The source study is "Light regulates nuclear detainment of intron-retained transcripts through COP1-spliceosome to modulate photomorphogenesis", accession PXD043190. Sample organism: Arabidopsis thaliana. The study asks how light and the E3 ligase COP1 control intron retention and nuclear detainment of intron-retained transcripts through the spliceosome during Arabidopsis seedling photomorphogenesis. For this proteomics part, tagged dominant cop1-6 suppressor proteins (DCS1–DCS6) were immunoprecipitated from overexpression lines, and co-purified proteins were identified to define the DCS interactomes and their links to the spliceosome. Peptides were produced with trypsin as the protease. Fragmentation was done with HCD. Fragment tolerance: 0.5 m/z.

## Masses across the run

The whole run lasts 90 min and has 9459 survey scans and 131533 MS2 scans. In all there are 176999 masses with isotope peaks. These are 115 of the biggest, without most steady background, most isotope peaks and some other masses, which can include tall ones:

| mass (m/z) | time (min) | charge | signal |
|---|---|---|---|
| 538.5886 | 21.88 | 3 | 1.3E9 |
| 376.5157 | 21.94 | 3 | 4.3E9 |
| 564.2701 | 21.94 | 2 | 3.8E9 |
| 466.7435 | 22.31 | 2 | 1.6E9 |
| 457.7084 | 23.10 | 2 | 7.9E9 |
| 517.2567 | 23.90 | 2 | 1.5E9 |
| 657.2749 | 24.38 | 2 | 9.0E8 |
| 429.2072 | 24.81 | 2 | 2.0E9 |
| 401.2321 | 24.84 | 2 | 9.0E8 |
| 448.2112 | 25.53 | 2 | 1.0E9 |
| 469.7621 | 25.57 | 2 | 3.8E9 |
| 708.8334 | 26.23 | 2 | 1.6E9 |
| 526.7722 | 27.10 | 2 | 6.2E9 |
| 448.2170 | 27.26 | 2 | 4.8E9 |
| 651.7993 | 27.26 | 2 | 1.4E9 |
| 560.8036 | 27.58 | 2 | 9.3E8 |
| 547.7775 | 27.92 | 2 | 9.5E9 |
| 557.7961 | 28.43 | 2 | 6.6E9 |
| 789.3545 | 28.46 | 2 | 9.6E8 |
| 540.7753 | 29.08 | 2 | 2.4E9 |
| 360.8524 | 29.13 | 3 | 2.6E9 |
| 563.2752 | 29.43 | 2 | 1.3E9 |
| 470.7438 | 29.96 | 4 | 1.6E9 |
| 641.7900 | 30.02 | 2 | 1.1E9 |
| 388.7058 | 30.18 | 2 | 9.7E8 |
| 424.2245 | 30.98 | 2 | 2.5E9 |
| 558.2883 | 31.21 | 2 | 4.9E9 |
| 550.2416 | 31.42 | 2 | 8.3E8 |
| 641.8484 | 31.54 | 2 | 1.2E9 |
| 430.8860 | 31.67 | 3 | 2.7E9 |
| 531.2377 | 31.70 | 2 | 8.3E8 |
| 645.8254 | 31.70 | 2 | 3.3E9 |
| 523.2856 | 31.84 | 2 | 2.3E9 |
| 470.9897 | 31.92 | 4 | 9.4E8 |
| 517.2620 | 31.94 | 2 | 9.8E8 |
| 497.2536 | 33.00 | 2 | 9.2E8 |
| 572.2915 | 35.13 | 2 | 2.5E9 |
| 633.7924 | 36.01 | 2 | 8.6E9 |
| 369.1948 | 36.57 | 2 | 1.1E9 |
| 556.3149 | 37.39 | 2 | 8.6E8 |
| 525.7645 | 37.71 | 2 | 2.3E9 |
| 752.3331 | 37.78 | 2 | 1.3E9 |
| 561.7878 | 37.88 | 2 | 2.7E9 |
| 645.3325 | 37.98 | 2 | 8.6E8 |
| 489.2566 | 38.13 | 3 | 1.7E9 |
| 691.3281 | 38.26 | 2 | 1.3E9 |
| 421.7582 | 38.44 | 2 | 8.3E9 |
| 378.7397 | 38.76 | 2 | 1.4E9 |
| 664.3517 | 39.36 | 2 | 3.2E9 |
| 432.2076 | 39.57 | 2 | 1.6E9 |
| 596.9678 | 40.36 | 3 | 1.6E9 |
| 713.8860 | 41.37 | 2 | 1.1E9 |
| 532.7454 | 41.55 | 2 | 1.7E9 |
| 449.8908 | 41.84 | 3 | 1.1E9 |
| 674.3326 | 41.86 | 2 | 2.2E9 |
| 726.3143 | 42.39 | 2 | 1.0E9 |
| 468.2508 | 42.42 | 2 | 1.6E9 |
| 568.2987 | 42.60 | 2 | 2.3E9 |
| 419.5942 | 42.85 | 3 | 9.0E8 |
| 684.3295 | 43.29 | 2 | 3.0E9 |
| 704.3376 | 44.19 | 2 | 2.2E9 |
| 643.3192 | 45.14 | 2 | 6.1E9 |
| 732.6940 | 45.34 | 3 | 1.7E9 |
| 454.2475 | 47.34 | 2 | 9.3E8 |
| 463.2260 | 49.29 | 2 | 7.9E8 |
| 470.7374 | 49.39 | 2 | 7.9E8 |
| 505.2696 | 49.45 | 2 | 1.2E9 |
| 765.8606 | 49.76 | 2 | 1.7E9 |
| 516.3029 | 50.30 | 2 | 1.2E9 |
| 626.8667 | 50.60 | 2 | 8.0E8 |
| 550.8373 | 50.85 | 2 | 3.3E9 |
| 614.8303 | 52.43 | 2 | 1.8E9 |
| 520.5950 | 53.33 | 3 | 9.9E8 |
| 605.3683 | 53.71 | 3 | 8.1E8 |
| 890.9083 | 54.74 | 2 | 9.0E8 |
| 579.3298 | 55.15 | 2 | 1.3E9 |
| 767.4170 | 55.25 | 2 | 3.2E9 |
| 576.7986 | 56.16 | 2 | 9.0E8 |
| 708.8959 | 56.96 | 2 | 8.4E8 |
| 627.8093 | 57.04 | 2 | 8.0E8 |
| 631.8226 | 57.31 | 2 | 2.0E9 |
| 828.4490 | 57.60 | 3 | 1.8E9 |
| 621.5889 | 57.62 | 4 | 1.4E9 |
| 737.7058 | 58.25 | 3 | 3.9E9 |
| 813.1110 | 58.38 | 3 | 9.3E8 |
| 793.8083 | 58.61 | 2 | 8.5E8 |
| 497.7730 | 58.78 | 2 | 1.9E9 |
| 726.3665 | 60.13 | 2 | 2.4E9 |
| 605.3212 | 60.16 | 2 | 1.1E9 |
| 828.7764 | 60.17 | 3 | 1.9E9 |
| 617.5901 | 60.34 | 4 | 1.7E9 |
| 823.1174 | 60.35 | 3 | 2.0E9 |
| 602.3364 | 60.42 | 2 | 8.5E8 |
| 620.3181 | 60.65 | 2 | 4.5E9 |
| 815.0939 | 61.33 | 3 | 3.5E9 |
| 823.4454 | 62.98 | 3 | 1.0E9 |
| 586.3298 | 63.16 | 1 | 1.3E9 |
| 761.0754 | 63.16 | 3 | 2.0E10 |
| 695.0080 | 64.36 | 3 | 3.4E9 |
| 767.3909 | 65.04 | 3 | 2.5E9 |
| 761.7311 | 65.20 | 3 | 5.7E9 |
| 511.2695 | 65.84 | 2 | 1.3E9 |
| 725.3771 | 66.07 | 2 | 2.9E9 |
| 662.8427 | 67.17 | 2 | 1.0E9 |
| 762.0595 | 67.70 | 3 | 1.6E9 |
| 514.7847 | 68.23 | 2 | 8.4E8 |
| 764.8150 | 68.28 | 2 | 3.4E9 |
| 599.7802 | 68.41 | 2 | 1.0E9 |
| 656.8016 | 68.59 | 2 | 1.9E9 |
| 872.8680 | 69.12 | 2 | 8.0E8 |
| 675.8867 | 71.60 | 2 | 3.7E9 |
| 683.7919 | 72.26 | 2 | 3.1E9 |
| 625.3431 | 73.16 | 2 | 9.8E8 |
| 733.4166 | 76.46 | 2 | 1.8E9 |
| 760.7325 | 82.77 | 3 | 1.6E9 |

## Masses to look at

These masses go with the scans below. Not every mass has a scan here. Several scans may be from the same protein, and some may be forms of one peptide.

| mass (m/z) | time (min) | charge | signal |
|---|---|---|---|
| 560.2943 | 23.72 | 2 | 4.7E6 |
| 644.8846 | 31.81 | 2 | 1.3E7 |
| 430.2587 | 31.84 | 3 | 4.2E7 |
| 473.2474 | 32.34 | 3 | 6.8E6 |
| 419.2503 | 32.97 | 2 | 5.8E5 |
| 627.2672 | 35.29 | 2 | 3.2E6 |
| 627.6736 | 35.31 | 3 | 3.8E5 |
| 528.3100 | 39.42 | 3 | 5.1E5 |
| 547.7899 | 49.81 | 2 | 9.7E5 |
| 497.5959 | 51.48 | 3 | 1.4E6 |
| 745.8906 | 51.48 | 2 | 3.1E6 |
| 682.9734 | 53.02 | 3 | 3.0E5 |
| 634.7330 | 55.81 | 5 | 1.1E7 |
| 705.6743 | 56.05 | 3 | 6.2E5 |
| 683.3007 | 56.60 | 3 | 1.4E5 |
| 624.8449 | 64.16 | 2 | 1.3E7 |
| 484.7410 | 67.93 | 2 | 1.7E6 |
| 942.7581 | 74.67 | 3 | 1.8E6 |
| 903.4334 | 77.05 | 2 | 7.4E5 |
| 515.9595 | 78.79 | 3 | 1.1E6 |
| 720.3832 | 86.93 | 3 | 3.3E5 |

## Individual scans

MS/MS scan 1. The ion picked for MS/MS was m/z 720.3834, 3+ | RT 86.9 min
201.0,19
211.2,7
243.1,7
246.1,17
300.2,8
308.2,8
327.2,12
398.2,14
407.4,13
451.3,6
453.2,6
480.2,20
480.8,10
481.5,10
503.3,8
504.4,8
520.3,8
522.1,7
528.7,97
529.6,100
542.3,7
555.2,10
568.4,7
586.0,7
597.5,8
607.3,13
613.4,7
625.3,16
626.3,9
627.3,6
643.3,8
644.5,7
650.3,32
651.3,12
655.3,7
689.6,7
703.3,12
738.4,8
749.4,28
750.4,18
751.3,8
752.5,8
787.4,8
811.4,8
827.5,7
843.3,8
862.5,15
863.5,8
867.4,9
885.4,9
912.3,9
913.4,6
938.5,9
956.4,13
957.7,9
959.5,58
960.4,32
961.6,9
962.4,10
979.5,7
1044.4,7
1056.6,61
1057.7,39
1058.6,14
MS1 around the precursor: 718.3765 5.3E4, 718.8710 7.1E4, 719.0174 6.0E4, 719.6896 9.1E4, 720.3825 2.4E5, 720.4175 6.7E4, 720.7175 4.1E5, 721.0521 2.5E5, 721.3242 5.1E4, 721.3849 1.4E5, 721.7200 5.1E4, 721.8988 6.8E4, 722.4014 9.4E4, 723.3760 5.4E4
Plausible peptides:
#1 EAVLETIEAFPPIVFAGEAR, probability 99%
Source protein: Phospho-2-dehydro-3-deoxyheptonate aldolase (At1g22410, Q9SK84)
Peaks accounted for:
201.0: b2
246.1: y2
300.2: b3
480.2: y9^2
503.3: y5
528.7: y10^2
542.3: b5
625.3: b6-H2O
626.3: b6-H2O iso1
643.3: b6
650.3: y6
651.3: y6 iso1
738.4: b7-H2O
749.4: y7
862.5: y8
863.5: y8 iso1
867.4: b8-H2O
885.4: b8
938.5: b9-H2O
956.4: b9
957.7: b18^2
959.5: y9
960.4: y9 iso1
1056.6: y10
1057.7: y10 iso1

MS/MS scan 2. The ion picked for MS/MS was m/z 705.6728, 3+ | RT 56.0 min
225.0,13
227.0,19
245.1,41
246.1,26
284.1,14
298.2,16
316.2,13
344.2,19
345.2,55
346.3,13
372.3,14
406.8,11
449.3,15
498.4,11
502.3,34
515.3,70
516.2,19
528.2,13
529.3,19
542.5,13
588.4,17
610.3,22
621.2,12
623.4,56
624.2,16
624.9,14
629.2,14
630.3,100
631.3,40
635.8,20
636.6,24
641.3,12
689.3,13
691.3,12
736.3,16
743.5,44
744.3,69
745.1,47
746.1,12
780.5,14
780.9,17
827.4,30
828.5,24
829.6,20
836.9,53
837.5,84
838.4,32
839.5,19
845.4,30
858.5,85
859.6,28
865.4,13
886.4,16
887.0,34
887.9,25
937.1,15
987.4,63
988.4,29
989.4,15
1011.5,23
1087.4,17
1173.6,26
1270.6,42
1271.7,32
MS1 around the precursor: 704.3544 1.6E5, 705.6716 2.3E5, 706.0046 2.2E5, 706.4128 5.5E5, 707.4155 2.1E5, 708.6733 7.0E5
Plausible peptides:
#1 SHNYQNTPSVEDLDGLVAR, probability 99%
Source protein: Bifunctional 3-dehydroquinate dehydratase/shikimate dehydrogenase, chloroplastic (EMB3004, Q9SQT8)
Peaks accounted for:
225.0: b2
345.2: y3
372.3: y7^2
502.3: b4
515.3: y5
516.2: y5 iso1
629.2: b11^2
630.3: y6 or b5
635.8: y12^2
744.3: b6
827.4: b7-H2O
845.4: b7
858.5: y8
859.6: y8 iso1
886.4: b16^2
937.1: y17-H2O^2
987.4: y9
988.4: y9 iso1
1173.6: y11
1270.6: y12
1271.7: y12 iso1

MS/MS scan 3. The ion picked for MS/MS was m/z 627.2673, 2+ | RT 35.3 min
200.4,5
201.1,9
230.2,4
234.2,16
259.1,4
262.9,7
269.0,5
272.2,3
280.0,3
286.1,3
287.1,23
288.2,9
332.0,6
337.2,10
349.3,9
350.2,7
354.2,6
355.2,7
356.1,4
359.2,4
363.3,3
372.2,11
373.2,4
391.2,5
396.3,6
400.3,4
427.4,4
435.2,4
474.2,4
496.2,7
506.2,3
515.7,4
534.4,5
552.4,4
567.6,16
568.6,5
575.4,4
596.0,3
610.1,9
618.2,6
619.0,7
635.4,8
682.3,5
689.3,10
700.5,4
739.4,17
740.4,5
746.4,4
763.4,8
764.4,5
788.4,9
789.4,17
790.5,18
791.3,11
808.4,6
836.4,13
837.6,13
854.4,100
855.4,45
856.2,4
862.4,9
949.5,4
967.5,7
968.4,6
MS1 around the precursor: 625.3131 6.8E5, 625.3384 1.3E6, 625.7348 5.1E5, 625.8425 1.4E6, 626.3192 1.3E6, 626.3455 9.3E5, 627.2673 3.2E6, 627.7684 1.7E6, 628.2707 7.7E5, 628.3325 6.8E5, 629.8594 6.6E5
Plausible peptides:
#1 GDNIN[+0.9840]GDAFDSK, probability 99%
Source protein: Phospho-2-dehydro-3-deoxyheptonate aldolase (At1g22410, Q9SK84)
Peaks accounted for:
234.2: y2
259.1: a3
287.1: b3
349.3: y3
372.2: a4
400.3: b4
496.2: y4
682.3: y6
739.4: y7
836.4: y8-H2O
854.4: y8
855.4: y8 iso1
949.5: y9-H2O
967.5: y9
968.4: y9 iso1

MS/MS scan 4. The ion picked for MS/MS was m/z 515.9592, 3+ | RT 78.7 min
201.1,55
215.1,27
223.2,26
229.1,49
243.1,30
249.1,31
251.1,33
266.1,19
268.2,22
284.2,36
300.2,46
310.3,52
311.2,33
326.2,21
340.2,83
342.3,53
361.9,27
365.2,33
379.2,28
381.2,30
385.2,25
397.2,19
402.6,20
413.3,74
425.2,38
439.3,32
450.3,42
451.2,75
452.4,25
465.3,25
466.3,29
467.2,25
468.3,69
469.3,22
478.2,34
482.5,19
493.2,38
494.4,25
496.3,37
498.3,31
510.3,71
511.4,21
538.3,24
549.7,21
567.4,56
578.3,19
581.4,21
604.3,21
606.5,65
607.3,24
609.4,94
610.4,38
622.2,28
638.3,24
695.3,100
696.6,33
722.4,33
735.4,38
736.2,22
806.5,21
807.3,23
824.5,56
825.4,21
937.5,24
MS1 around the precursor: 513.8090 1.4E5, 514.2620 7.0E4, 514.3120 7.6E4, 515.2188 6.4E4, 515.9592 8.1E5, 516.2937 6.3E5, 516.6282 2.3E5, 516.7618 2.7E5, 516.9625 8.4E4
Plausible peptides:
#1 IDIAPVLEGAVQHIA, probability 99%
Source protein: Actin-related protein 7 (ARP7, Q8L4Y5)
Peaks accounted for:
201.1: a2
229.1: b2
340.2: y3
342.3: b3
361.9: b7^2
413.3: b4
450.3: y4-H2O
468.3: y4
567.4: y5
581.4: a6
609.4: b6
610.4: b6 iso1
638.3: y6
695.3: y7
722.4: b7
824.5: y8
825.4: y8 iso1
937.5: y9

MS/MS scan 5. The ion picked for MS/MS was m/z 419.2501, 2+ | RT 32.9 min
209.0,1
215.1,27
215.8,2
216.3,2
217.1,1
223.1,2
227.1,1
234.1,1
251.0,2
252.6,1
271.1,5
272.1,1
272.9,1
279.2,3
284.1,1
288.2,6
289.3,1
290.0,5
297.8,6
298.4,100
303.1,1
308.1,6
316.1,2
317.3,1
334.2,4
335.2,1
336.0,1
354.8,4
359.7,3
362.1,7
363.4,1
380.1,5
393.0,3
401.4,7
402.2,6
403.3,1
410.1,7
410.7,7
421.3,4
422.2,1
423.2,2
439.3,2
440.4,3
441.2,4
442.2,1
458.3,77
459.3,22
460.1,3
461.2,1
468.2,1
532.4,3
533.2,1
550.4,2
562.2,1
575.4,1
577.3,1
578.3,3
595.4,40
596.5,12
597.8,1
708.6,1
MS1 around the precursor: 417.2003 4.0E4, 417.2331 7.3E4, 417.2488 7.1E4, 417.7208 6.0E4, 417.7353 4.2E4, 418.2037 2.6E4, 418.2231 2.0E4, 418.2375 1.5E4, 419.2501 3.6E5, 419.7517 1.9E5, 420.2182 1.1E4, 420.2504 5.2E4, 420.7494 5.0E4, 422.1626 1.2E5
Plausible peptides:
#1 EIHGLLR, probability 99%
Source protein: Pyrophosphate--fructose 6-phosphate 1-phosphotransferase subunit alpha 1 (PFP-ALPHA1, Q9SYP2)
Peaks accounted for:
215.1: a2
271.1: y2-NH3
288.2: y2
298.4: y5^2
354.8: y6^2
362.1: b3-H2O
380.1: b3
401.4: y3
441.2: y4-NH3
442.2: y4-NH3 iso1
458.3: y4
459.3: y4 iso1
578.3: y5-NH3
595.4: y5
596.5: y5 iso1

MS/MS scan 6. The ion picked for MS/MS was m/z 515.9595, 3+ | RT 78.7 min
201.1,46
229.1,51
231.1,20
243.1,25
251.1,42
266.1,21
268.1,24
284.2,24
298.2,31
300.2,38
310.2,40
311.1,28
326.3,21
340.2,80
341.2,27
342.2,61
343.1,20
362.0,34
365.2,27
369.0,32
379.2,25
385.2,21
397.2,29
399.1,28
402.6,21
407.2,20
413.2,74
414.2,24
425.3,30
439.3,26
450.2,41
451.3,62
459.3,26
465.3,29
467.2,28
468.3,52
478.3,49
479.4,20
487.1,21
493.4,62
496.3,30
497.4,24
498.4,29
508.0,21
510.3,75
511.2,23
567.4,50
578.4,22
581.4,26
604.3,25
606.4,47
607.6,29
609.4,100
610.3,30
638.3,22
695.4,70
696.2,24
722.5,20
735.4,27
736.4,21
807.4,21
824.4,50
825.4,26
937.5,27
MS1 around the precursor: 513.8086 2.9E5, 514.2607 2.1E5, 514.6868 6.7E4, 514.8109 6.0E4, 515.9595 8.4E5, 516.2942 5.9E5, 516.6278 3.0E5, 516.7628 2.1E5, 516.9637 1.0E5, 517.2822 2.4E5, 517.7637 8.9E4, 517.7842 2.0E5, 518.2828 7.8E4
The same precursor as scan 4 and at about the same time. The peaks in common include scan 4's b7^2, y3, y4, y5, y6, y7, y8 and y9.
Plausible peptides:
#1 IDIAPVLEGAVQHIA, probability 99%
Source protein: Actin-related protein 7 (ARP7, Q8L4Y5)
Peaks accounted for:
201.1: a2
229.1: b2
284.2: y5^2
340.2: y3
342.2: b3
362.0: b7^2
385.2: a4
413.2: b4 or y8^2
450.2: y4-H2O
468.3: y4
567.4: y5
581.4: a6
609.4: b6
610.3: b6 iso1
638.3: y6
695.4: y7
696.2: y7 iso1
722.5: b7
807.4: y8-NH3
824.4: y8
825.4: y8 iso1
937.5: y9

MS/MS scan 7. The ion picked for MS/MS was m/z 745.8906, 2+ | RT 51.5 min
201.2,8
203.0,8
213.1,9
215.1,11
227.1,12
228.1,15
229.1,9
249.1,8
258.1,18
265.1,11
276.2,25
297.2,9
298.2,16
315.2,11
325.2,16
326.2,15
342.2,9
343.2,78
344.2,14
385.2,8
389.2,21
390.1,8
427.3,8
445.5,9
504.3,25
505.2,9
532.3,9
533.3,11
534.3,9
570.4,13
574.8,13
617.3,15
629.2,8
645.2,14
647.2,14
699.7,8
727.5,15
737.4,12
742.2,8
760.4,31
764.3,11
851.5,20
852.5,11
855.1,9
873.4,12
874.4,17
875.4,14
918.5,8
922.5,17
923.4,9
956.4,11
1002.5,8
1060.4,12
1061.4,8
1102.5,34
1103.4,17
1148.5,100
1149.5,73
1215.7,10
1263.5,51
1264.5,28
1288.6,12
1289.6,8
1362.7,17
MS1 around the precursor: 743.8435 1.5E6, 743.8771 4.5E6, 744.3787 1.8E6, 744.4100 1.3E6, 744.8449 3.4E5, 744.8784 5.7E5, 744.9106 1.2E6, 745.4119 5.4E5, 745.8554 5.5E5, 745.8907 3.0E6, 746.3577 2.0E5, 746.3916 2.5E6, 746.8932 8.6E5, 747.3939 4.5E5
Plausible peptides:
#1 KVDPEASFIDIEK, probability 99%
Source protein: F13K23.5 protein (F13K23.5, Q9LPW9)
Peaks accounted for:
228.1: b2
258.1: y2-H2O
276.2: y2
315.2: a3
325.2: b3-H2O
343.2: b3
389.2: y3
390.1: y3 iso1
504.3: y4
505.2: y4 iso1
574.8: y10^2
617.3: y5
727.5: b7
764.3: y6
851.5: y7
852.5: y7 iso1
874.4: b8
922.5: y8
923.4: y8 iso1
1102.5: b10
1103.4: b10 iso1
1148.5: y10
1149.5: y10 iso1
1215.7: b11
1263.5: y11
1264.5: y11 iso1
1362.7: y12

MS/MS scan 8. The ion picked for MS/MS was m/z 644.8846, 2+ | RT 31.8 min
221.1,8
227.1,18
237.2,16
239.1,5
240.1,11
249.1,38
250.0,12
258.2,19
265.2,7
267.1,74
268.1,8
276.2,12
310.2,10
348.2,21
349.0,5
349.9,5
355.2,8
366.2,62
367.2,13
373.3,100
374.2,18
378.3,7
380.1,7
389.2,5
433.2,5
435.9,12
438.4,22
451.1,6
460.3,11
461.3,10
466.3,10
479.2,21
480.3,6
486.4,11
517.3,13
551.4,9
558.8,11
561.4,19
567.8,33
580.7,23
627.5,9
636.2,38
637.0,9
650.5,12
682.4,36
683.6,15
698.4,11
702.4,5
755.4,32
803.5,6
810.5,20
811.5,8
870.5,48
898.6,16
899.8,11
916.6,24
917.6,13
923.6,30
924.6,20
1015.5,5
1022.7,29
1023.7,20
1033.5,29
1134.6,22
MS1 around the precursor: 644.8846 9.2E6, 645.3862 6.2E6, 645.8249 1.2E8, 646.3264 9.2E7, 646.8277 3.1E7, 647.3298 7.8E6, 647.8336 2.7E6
Plausible peptides:
#1 EHVIKPVIPEK, probability 99%
Source protein: S-adenosylmethionine synthase 4 (METK4, Q9LUT2) (or a close relative)
Peaks accounted for:
239.1: a2
249.1: b2-H2O
258.2: y2-H2O
267.1: b2
276.2: y2
348.2: b3-H2O
355.2: y3-H2O
366.2: b3
367.2: b3 iso1
373.3: y3
374.2: y3 iso1
451.1: a4
479.2: b4
480.3: b4 iso1
486.4: y4
636.2: prec-H2O^2
682.4: y6
803.5: b7
810.5: y7
811.5: y7 iso1
898.6: b8-H2O
916.6: b8
917.6: b8 iso1
923.6: y8
924.6: y8 iso1
1022.7: y9
1023.7: y9 iso1

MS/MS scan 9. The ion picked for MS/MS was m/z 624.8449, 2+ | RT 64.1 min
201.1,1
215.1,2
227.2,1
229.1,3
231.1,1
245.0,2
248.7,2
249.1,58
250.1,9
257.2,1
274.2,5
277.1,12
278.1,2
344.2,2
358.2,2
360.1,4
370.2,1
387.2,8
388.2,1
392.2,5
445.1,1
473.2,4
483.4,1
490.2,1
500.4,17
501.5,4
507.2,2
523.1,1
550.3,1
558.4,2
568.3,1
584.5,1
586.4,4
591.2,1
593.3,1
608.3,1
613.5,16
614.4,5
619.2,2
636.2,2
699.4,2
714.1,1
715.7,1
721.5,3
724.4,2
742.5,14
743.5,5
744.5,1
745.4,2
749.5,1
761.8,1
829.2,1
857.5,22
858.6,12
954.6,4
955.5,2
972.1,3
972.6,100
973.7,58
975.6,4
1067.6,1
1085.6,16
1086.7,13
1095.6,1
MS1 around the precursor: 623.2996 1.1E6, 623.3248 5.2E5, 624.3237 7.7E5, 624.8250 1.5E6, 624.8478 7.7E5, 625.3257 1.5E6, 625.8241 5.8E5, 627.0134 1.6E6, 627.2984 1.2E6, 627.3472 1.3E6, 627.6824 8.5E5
Plausible peptides:
#1 YLDDEILIVR, probability 99%
Source protein: Probable plastid-lipid-associated protein 9, chloroplastic (PAP9, Q9M2P7)
Peaks accounted for:
249.1: a2
274.2: y2
277.1: b2
387.2: y3
388.2: y3 iso1
392.2: b3
500.4: y4
501.5: y4 iso1
507.2: b4
613.5: y5
614.4: y5 iso1
636.2: b5
724.4: y6-H2O
742.5: y6
743.5: y6 iso1
857.5: y7
858.6: y7 iso1
954.6: y8-H2O
972.6: y8
973.7: y8 iso1
975.6: b8
1085.6: y9
1086.7: y9 iso1

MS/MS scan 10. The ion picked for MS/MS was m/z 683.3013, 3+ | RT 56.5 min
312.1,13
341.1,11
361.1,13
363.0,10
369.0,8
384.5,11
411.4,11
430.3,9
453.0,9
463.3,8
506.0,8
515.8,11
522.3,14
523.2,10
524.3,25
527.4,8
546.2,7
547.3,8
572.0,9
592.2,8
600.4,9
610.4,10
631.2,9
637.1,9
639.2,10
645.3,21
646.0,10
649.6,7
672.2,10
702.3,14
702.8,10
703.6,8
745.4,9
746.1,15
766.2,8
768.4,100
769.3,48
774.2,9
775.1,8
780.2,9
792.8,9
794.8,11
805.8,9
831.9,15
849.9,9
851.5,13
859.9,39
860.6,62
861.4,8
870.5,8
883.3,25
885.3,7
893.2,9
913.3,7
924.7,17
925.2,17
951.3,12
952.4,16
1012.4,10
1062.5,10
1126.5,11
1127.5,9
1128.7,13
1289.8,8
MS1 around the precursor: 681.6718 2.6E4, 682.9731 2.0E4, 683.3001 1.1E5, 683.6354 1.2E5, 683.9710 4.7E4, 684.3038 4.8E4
Plausible peptides:
#1 EAEGN[+0.9840]GSIYDKDPFFSDR, probability 85%
Source protein: Oxysterol-binding protein-related protein 1D (ORP1D, Q9SAF0)
Peaks accounted for:
312.1: b3-H2O
369.0: b4-H2O
524.3: y4
645.3: y10^2
702.3: y11^2
745.4: y12^2
768.4: y6
769.3: y6 iso1
774.2: y13^2
859.9: y15^2
883.3: y7
924.7: y16^2
1126.5: y9
1127.5: y9 iso1
1289.8: y10

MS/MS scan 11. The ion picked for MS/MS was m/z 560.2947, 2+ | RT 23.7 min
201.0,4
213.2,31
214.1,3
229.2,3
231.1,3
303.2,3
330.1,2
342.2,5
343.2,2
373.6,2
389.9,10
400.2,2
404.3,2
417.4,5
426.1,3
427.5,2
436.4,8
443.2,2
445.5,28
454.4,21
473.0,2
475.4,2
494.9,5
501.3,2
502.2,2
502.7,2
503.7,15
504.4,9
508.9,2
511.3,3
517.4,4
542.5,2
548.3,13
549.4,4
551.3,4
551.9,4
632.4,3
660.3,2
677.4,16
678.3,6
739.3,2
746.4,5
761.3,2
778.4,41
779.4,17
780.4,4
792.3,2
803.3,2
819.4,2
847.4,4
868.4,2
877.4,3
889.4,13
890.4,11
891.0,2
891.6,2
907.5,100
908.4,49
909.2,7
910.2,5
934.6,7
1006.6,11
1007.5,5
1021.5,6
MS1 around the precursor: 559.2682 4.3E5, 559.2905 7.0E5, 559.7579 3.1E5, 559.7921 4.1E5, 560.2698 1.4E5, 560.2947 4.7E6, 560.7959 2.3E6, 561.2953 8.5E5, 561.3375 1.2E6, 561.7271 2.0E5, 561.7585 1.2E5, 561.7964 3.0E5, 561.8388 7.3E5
Plausible peptides:
#1 LVETEMNKR, probability 99%
Source protein: Pyrophosphate--fructose 6-phosphate 1-phosphotransferase subunit alpha 1 (PFP-ALPHA1, Q9SYP2) (or a close relative)
Peaks accounted for:
213.2: b2
303.2: y2
342.2: b3
389.9: y6^2
417.4: y3
445.5: y7-H2O^2
454.4: y7^2
503.7: y8^2
548.3: y4
549.4: y4 iso1
677.4: y5
678.3: y5 iso1
761.3: y6-NH3
778.4: y6
779.4: y6 iso1
889.4: y7-H2O
907.5: y7
908.4: y7 iso1
1006.6: y8
1007.5: y8 iso1

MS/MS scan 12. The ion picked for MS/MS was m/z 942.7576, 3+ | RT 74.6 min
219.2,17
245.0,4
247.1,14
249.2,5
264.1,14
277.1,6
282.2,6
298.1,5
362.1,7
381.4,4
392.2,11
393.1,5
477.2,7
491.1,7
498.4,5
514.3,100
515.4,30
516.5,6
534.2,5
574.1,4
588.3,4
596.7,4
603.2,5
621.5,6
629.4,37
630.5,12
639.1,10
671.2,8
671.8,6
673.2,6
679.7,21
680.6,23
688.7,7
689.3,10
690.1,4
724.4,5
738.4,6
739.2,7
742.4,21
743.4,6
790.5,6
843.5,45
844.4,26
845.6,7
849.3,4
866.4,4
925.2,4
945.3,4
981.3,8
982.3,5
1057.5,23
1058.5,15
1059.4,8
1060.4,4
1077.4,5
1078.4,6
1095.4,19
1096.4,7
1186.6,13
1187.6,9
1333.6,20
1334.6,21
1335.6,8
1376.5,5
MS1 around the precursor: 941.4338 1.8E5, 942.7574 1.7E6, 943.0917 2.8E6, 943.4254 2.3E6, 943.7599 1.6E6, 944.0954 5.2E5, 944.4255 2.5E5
Plausible peptides:
#1 M[+15.9949]VDDGSSSADNPTTVFEDVTLDPIER, probability 99%
Source protein: Actin-related protein 7 (ARP7, Q8L4Y5)
Peaks accounted for:
219.2: a2
247.1: b2
362.1: b3
477.2: b4
514.3: y4
515.4: y4 iso1
534.2: b5
603.2: b6-H2O
629.4: y5
630.5: y5 iso1
724.4: y6-H2O
738.4: b15-H2O^2
742.4: y6
743.4: y6 iso1
843.5: y7
844.4: y7 iso1
866.4: b9
981.3: b10
982.3: b10 iso1
1057.5: y9
1058.5: y9 iso1
1077.4: b11-H2O
1078.4: b11-NH3
1095.4: b11
1096.4: b11 iso1
1186.6: y10
1187.6: y10 iso1
1333.6: y11
1334.6: y11 iso1
1376.5: b14-H2O

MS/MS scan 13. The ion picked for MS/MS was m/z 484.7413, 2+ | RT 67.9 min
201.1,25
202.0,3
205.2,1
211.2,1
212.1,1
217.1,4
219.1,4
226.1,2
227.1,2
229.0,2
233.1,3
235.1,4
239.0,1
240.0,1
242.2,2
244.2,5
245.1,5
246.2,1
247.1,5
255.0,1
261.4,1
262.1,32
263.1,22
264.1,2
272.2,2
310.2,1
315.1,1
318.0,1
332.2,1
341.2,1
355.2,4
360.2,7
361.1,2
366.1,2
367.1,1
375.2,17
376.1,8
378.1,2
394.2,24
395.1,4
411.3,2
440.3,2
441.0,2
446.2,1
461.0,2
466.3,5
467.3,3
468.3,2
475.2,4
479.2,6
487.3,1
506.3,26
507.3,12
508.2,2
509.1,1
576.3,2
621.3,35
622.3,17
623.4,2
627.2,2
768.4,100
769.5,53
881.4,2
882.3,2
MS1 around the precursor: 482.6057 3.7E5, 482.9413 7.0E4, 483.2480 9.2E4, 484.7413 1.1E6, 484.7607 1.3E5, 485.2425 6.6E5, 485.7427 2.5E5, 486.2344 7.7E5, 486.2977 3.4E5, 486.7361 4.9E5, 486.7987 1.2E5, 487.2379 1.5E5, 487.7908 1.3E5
Plausible peptides:
#1 SLFDMLDK, probability 99%
Source protein: Kinesin-like protein KIN-14J (KIN14J, B3H6Z8)
Peaks accounted for:
201.1: b2
244.2: y2-H2O
262.1: y2
375.2: y3
506.3: y4
621.3: y5
622.3: y5 iso1
768.4: y6
769.5: y6 iso1

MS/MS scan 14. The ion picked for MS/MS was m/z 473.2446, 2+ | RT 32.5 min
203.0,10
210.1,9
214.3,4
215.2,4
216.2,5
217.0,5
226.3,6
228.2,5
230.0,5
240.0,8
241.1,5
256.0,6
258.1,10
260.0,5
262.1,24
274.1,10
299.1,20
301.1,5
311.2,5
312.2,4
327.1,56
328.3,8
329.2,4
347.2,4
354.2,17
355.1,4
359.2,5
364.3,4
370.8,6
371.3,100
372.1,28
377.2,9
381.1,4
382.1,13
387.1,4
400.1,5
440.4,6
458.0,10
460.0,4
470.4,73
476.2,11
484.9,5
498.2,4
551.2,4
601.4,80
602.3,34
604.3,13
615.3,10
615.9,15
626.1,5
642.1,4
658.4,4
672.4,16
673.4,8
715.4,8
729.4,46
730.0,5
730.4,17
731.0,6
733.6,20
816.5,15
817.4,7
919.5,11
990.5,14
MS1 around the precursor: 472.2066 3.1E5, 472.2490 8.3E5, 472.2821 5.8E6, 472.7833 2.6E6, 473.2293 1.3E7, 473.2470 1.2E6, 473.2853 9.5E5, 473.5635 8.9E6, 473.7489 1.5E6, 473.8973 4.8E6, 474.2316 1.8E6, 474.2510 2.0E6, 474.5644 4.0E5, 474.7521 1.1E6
Plausible peptides:
#1 ESGAMVPVR, probability 99%
Source protein: S-adenosylmethionine synthase 4 (METK4, Q9LUT2)
Peaks accounted for:
274.1: b3 or y2
327.1: b4-H2O
354.2: y3-NH3
355.1: y3-NH3 iso1
371.3: y3
372.1: y3 iso1
470.4: y4
476.2: b5
601.4: y5
602.3: y5 iso1
672.4: y6
673.4: y6 iso1
729.4: y7
816.5: y8
817.4: y8 iso1

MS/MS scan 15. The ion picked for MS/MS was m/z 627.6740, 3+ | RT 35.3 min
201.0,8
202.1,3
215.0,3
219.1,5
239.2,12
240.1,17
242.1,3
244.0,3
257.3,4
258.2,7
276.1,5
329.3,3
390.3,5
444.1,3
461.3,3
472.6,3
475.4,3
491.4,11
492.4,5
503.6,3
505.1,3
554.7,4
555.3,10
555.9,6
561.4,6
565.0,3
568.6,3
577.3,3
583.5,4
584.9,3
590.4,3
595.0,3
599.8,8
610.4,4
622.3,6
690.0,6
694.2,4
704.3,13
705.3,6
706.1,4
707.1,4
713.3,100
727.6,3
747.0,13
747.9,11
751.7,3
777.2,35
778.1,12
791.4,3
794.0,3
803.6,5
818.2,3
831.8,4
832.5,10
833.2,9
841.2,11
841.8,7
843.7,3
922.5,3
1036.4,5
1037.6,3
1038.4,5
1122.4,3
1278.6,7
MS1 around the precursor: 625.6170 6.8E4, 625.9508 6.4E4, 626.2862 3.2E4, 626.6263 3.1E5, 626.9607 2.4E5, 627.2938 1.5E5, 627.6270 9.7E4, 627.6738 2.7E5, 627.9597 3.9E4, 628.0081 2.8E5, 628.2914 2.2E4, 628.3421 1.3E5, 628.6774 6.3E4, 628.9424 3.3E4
Plausible peptides:
#1 SIQKPEARPELENIEK, probability 99%
Source protein: F13K23.5 protein (F13K23.5, Q9LPW9)
Peaks accounted for:
201.0: b2
258.2: y2-H2O
276.1: y2
329.3: b3
555.3: y9-H2O^2 or y14-H2O^3
599.8: y10^2
690.0: b12^2
704.3: y12-H2O^2 or y12-NH3^2
713.3: y12^2
747.0: b13^2
777.2: y13^2
803.6: b14^2
841.2: y14^2

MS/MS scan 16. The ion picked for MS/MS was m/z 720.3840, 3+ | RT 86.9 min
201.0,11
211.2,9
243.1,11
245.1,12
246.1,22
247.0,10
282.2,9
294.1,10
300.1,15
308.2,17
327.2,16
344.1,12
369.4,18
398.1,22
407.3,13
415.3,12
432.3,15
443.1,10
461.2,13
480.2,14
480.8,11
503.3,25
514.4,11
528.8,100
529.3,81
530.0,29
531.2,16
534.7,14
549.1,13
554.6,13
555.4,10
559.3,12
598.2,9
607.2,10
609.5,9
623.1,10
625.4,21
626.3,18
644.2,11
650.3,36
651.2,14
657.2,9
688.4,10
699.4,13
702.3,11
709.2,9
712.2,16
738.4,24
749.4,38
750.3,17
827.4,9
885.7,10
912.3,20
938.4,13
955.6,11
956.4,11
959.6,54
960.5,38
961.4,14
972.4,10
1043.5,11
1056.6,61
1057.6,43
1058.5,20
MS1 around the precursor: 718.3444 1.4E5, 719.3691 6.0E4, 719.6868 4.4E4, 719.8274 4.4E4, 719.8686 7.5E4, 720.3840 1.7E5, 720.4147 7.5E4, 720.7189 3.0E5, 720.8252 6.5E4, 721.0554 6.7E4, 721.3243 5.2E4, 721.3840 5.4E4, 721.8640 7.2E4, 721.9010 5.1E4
The same precursor as scan 1 and at about the same time. Recurring here: scan 1's b3, y2, y5, y6, y7, y9, y10 and y10^2.
Plausible peptides:
#1 EAVLETIEAFPPIVFAGEAR, probability 99%
Source protein: Phospho-2-dehydro-3-deoxyheptonate aldolase (At1g22410, Q9SK84)
Peaks accounted for:
246.1: y2
300.1: b3
432.3: y4
503.3: y5
528.8: y10^2
625.4: b6-H2O
650.3: y6
651.2: y6 iso1
738.4: b7-H2O
749.4: y7
750.3: y7 iso1
938.4: b9-H2O
959.6: y9
960.5: y9 iso1
1056.6: y10
1057.6: y10 iso1

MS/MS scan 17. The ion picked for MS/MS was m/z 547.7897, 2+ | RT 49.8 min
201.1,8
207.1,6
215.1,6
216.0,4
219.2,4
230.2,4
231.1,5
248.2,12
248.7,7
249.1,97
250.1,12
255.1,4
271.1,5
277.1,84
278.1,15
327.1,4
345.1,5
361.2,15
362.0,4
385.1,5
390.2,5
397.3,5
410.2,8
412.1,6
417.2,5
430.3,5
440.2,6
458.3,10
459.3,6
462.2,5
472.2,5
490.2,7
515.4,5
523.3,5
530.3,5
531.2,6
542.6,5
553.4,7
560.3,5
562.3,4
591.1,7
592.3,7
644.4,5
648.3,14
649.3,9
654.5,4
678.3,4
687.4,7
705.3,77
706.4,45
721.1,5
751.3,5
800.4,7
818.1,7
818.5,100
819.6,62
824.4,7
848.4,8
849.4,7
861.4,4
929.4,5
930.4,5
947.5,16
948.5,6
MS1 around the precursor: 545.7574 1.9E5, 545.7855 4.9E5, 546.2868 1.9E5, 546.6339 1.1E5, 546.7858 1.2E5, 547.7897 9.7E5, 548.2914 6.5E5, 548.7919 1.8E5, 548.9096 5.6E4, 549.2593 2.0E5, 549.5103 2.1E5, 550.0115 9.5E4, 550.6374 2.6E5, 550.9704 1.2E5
Plausible peptides:
#1 FELGGTELTK, probability 99%
Source protein: Actin-related protein 7 (ARP7, Q8L4Y5)
Peaks accounted for:
230.2: y2-H2O
231.1: y2-NH3
248.2: y2
249.1: a2
277.1: b2
361.2: y3
390.2: b3
490.2: y4
648.3: y6
687.4: y7-H2O
705.3: y7
706.4: y7 iso1
800.4: y8-H2O
818.5: y8
819.6: y8 iso1
929.4: y9-H2O
947.5: y9
948.5: b9

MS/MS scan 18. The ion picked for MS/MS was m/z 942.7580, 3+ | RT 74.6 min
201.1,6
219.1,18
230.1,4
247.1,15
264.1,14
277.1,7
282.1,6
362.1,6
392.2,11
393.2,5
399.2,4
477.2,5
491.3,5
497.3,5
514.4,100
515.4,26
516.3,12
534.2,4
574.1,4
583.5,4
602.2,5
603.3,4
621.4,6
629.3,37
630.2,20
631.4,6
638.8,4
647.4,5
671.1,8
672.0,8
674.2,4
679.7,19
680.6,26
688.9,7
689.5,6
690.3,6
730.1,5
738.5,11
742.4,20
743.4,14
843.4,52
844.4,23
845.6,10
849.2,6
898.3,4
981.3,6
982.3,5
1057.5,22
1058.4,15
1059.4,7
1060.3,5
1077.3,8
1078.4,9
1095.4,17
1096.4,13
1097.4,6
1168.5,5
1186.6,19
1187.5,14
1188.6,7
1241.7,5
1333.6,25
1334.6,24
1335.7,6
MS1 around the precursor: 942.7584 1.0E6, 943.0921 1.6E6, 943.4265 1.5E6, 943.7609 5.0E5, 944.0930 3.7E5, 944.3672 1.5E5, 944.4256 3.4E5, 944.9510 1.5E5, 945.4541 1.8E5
Same precursor as scan 12 and at about the same time. Recurring here: that scan's b11, y4, y5, y6, y7, y9, y10 and y11.
Plausible peptides:
#1 M[+15.9949]VDDGSSSADNPTTVFEDVTLDPIER, probability 99%
Source protein: Actin-related protein 7 (ARP7, Q8L4Y5)
Peaks accounted for:
219.1: a2
247.1: b2
362.1: b3
399.2: y3-H2O
477.2: b4
497.3: y4-NH3
514.4: y4
515.4: y4 iso1
534.2: b5
629.3: y5
647.4: b13^2
688.9: b14-H2O^2
738.5: b15-H2O^2
742.4: y6
843.4: y7
844.4: y7 iso1
1057.5: y9
1058.4: y9 iso1
1077.3: b11-H2O
1078.4: b11-NH3
1095.4: b11
1096.4: b11 iso1
1168.5: y10-H2O
1186.6: y10
1187.5: y10 iso1
1333.6: y11
1334.6: y11 iso1

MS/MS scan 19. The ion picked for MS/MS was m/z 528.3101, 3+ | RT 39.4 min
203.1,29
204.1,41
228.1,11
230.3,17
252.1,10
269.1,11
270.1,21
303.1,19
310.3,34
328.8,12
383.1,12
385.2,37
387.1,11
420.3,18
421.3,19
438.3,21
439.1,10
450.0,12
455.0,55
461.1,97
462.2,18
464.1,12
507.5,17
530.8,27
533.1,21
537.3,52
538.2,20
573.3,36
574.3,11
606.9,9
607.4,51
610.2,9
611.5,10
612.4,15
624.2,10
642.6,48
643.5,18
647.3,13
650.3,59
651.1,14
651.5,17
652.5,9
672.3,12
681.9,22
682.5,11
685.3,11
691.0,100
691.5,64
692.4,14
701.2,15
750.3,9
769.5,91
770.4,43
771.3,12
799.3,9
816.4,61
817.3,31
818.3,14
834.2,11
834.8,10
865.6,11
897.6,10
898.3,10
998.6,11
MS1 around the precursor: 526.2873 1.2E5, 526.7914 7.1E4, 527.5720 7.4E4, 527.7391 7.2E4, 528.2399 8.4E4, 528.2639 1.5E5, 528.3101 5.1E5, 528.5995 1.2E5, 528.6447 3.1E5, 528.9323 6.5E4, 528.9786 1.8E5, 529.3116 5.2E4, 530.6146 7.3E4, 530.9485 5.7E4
Plausible peptides:
#1 TTPATLTKPVGVNVGK, probability 99%
Source protein: Phospho-2-dehydro-3-deoxyheptonate aldolase (At1g22410, Q9SK84)
Peaks accounted for:
203.1: b2
204.1: y2
303.1: y3
385.2: y8^2
461.1: y14^3
573.3: y6
574.3: y6 iso1
606.9: y12^2
642.6: y13^2
672.3: y7
769.5: y8
770.4: y8 iso1
897.6: y9
998.6: y10

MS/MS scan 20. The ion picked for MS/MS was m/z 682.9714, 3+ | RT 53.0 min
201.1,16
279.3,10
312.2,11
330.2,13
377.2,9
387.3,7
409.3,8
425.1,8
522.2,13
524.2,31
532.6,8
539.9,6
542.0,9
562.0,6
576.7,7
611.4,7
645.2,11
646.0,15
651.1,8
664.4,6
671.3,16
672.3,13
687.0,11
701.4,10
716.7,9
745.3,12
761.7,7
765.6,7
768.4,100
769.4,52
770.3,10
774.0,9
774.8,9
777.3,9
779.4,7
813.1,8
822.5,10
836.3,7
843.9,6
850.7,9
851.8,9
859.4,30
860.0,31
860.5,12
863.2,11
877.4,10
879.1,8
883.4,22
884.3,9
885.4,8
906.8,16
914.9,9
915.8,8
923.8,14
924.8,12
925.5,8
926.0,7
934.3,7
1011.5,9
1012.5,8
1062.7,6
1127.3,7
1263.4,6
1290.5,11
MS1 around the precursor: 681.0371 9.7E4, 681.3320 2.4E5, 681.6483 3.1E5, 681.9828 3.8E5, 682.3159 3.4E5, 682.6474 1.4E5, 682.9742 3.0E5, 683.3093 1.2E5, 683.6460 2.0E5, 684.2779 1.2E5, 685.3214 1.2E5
Relative to scan 10, this peptide measures about 0.99 Da lighter. The peaks in common include that scan's y4, y6, y7, y12^2 and y13^2.
Plausible peptides:
#1 EAEGNGSIYDKDPFFSDR, probability 99%
Source protein: Oxysterol-binding protein-related protein 1D (ORP1D, Q9SAF0)
Peaks accounted for:
201.1: b2
312.2: b3-H2O
330.2: b3
377.2: y3
387.3: b4
524.2: y4
645.2: b7
671.3: y5
745.3: y12^2
768.4: y6
769.4: y6 iso1
774.0: y13^2
859.4: y15^2
883.4: y7
884.3: y7 iso1
923.8: y16^2
1011.5: y8

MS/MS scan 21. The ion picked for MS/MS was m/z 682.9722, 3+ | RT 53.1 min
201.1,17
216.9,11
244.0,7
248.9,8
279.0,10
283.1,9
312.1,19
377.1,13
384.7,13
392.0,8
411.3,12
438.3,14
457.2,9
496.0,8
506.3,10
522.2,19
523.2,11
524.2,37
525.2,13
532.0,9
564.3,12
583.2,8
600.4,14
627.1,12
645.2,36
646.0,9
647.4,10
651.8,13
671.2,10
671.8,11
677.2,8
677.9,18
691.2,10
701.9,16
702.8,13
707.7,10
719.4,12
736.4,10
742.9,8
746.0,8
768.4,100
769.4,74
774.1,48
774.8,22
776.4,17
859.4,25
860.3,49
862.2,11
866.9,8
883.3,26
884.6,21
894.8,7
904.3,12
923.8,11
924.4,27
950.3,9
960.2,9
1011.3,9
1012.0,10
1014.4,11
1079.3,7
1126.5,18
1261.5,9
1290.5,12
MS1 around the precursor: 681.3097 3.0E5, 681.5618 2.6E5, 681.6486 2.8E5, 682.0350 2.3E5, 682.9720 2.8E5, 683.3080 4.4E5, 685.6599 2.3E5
Same precursor as scan 20 and at about the same time. Shared peaks include that scan's y3, y4, y5, y6, y7, y8, y13^2 and y15^2.
Plausible peptides:
#1 EAEGNGSIYDKDPFFSDR, probability 99%
Source protein: Oxysterol-binding protein-related protein 1D (ORP1D, Q9SAF0)
Peaks accounted for:
201.1: b2
312.1: b3-H2O
377.1: y3
384.7: y6^2
506.3: y8^2 or y4-H2O
524.2: y4
525.2: y4 iso1
583.2: b11^2
627.1: b7-H2O
645.2: b7 or y10^2
671.2: y5
677.2: prec-H2O^3
701.9: y11^2
736.4: y12-H2O^2
768.4: y6
774.1: y13^2
859.4: y15^2
883.3: y7
924.4: y16^2
1011.3: y8
1126.5: y9
1261.5: b12-H2O

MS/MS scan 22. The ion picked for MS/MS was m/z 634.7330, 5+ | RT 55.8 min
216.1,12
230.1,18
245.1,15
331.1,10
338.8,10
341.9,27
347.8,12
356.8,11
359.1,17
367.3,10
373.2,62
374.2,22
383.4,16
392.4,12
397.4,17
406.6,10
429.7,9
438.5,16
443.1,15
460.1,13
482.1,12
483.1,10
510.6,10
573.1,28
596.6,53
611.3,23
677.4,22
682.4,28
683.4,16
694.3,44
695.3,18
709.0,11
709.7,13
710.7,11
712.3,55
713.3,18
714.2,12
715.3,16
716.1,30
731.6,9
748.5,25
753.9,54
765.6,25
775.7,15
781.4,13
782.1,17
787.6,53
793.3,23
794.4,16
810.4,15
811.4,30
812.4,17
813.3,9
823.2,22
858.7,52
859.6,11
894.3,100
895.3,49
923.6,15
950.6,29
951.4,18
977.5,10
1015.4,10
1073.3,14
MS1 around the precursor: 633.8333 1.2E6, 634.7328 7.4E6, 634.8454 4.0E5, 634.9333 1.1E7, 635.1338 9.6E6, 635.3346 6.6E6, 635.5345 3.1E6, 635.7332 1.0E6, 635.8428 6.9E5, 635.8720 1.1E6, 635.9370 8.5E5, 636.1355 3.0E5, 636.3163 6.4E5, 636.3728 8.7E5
Against scan 8, this peptide measures about 1880.87 Da heavier. Recurring here: scan 8's y3, y6, y7 and y8.
Plausible peptides:
#1 TQHDETVTNDEIAADLKEHVIKPVIPEK, probability 99%
Source protein: S-adenosylmethionine synthase 4 (METK4, Q9LUT2)
Peaks accounted for:
230.1: b2
341.9: y6^2
356.8: b6^2
367.3: b3
373.2: y3
374.2: y3 iso1
596.6: y16^3
611.3: b5
682.4: y6
694.3: b6-H2O
695.3: b6-H2O iso1
709.0: y12^2
712.3: b6
713.3: b6 iso1
765.6: y13^2
793.3: b7-H2O
810.4: y7
811.4: b7
812.4: b7 iso1
823.2: y14^2
858.7: y15^2
894.3: y16^2
923.6: y8
950.6: y17^2

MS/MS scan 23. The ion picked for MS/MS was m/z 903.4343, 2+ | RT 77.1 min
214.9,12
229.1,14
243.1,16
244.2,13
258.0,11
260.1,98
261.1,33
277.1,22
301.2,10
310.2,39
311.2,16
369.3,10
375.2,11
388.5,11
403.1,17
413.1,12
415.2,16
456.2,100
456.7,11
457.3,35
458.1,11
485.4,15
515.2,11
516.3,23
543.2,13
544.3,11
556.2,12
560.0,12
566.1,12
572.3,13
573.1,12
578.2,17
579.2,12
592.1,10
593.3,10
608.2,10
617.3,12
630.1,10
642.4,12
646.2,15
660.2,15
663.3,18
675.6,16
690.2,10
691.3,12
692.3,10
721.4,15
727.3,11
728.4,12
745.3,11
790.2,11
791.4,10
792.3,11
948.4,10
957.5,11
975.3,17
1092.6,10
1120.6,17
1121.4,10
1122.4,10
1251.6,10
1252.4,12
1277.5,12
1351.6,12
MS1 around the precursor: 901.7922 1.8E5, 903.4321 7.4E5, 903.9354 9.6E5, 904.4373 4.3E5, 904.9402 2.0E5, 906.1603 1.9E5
Plausible peptides:
#1 FEVSDIEQGDMVPVLQ, probability 99%
Source protein: Kinesin-like protein KIN-14J (KIN14J, B3H6Z8)
Peaks accounted for:
243.1: y2-NH3
260.1: y2
277.1: b2
456.2: y4
578.2: b5
663.3: a6
691.3: b6
792.3: a7
948.4: b8
1120.6: b10
1121.4: b10 iso1
1251.6: b11

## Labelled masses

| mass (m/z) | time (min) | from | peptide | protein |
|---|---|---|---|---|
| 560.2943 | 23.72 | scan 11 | LVETEMNKR | PFP-ALPHA1 (or a close relative) |
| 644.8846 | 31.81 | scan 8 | EHVIKPVIPEK | METK4 (or a close relative) |
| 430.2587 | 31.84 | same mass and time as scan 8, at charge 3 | EHVIKPVIPEK | METK4 (or a close relative) |
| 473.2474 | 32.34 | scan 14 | ESGAMVPVR | METK4 |
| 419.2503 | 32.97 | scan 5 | EIHGLLR | PFP-ALPHA1 |
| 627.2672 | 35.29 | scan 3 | GDNIN[+0.9840]GDAFDSK | Phospho-2-dehydro-3-deoxyheptonate aldolase (Q9SK84) |
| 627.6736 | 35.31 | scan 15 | SIQKPEARPELENIEK | F13K23.5 |
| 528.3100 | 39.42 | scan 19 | TTPATLTKPVGVNVGK | Phospho-2-dehydro-3-deoxyheptonate aldolase (Q9SK84) |
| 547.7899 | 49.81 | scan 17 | FELGGTELTK | ARP7 |
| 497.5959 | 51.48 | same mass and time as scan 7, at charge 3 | KVDPEASFIDIEK | F13K23.5 |
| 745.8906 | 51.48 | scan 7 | KVDPEASFIDIEK | F13K23.5 |
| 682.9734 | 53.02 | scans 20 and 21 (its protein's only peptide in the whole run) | EAEGNGSIYDKDPFFSDR | ORP1D (rests on one peptide) |
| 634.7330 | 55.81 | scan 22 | TQHDETVTNDEIAADLKEHVIKPVIPEK | METK4 |
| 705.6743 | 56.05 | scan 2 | SHNYQNTPSVEDLDGLVAR | EMB3004 |
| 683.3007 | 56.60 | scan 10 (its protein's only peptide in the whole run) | EAEGN[+0.9840]GSIYDKDPFFSDR | ORP1D (rests on one peptide) |
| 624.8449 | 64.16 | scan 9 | YLDDEILIVR | PAP9 |
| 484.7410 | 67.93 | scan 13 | SLFDMLDK | KIN14J |
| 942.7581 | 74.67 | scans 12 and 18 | M[+15.9949]VDDGSSSADNPTTVFEDVTLDPIER | ARP7 |
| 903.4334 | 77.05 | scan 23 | FEVSDIEQGDMVPVLQ | KIN14J |
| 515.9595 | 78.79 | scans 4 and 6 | IDIAPVLEGAVQHIA | ARP7 |
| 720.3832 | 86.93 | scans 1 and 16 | EAVLETIEAFPPIVFAGEAR | Phospho-2-dehydro-3-deoxyheptonate aldolase (Q9SK84) |

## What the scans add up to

- Scans 1, 3, 16 and 19: 3 peptides of Phospho-2-dehydro-3-deoxyheptonate aldolase (At1g22410, Q9SK84). These scans cover residues 57-72, 98-117 and 204-215 of its 527 residues.
- Scans 4, 6, 12, 17 and 18: 3 peptides of Actin-related protein 7 (ARP7, Q8L4Y5). These scans cover residues 35-60, 148-162 and 166-175 of its 363 residues.
- Scans 5 and 11: 2 peptides of Pyrophosphate--fructose 6-phosphate 1-phosphotransferase subunit alpha 1 (PFP-ALPHA1, Q9SYP2). These scans cover residues 341-347 and 402-410 of its 614 residues. 1 of the peptides could also come from a close relative.
- Scans 7 and 15: 2 peptides of F13K23.5 protein (F13K23.5, Q9LPW9). These scans cover residues 87-99 and 292-307 of its 775 residues.
- Scans 8, 14 and 22: 3 peptides of S-adenosylmethionine synthase 4 (METK4, Q9LUT2). These scans cover residues 179-187 and 195-222 of its 393 residues. 1 of the peptides could also come from a close relative.
- Scans 13 and 23: 2 peptides of Kinesin-like protein KIN-14J (KIN14J, B3H6Z8). These scans cover residues 117-132 and 208-215 of its 1071 residues.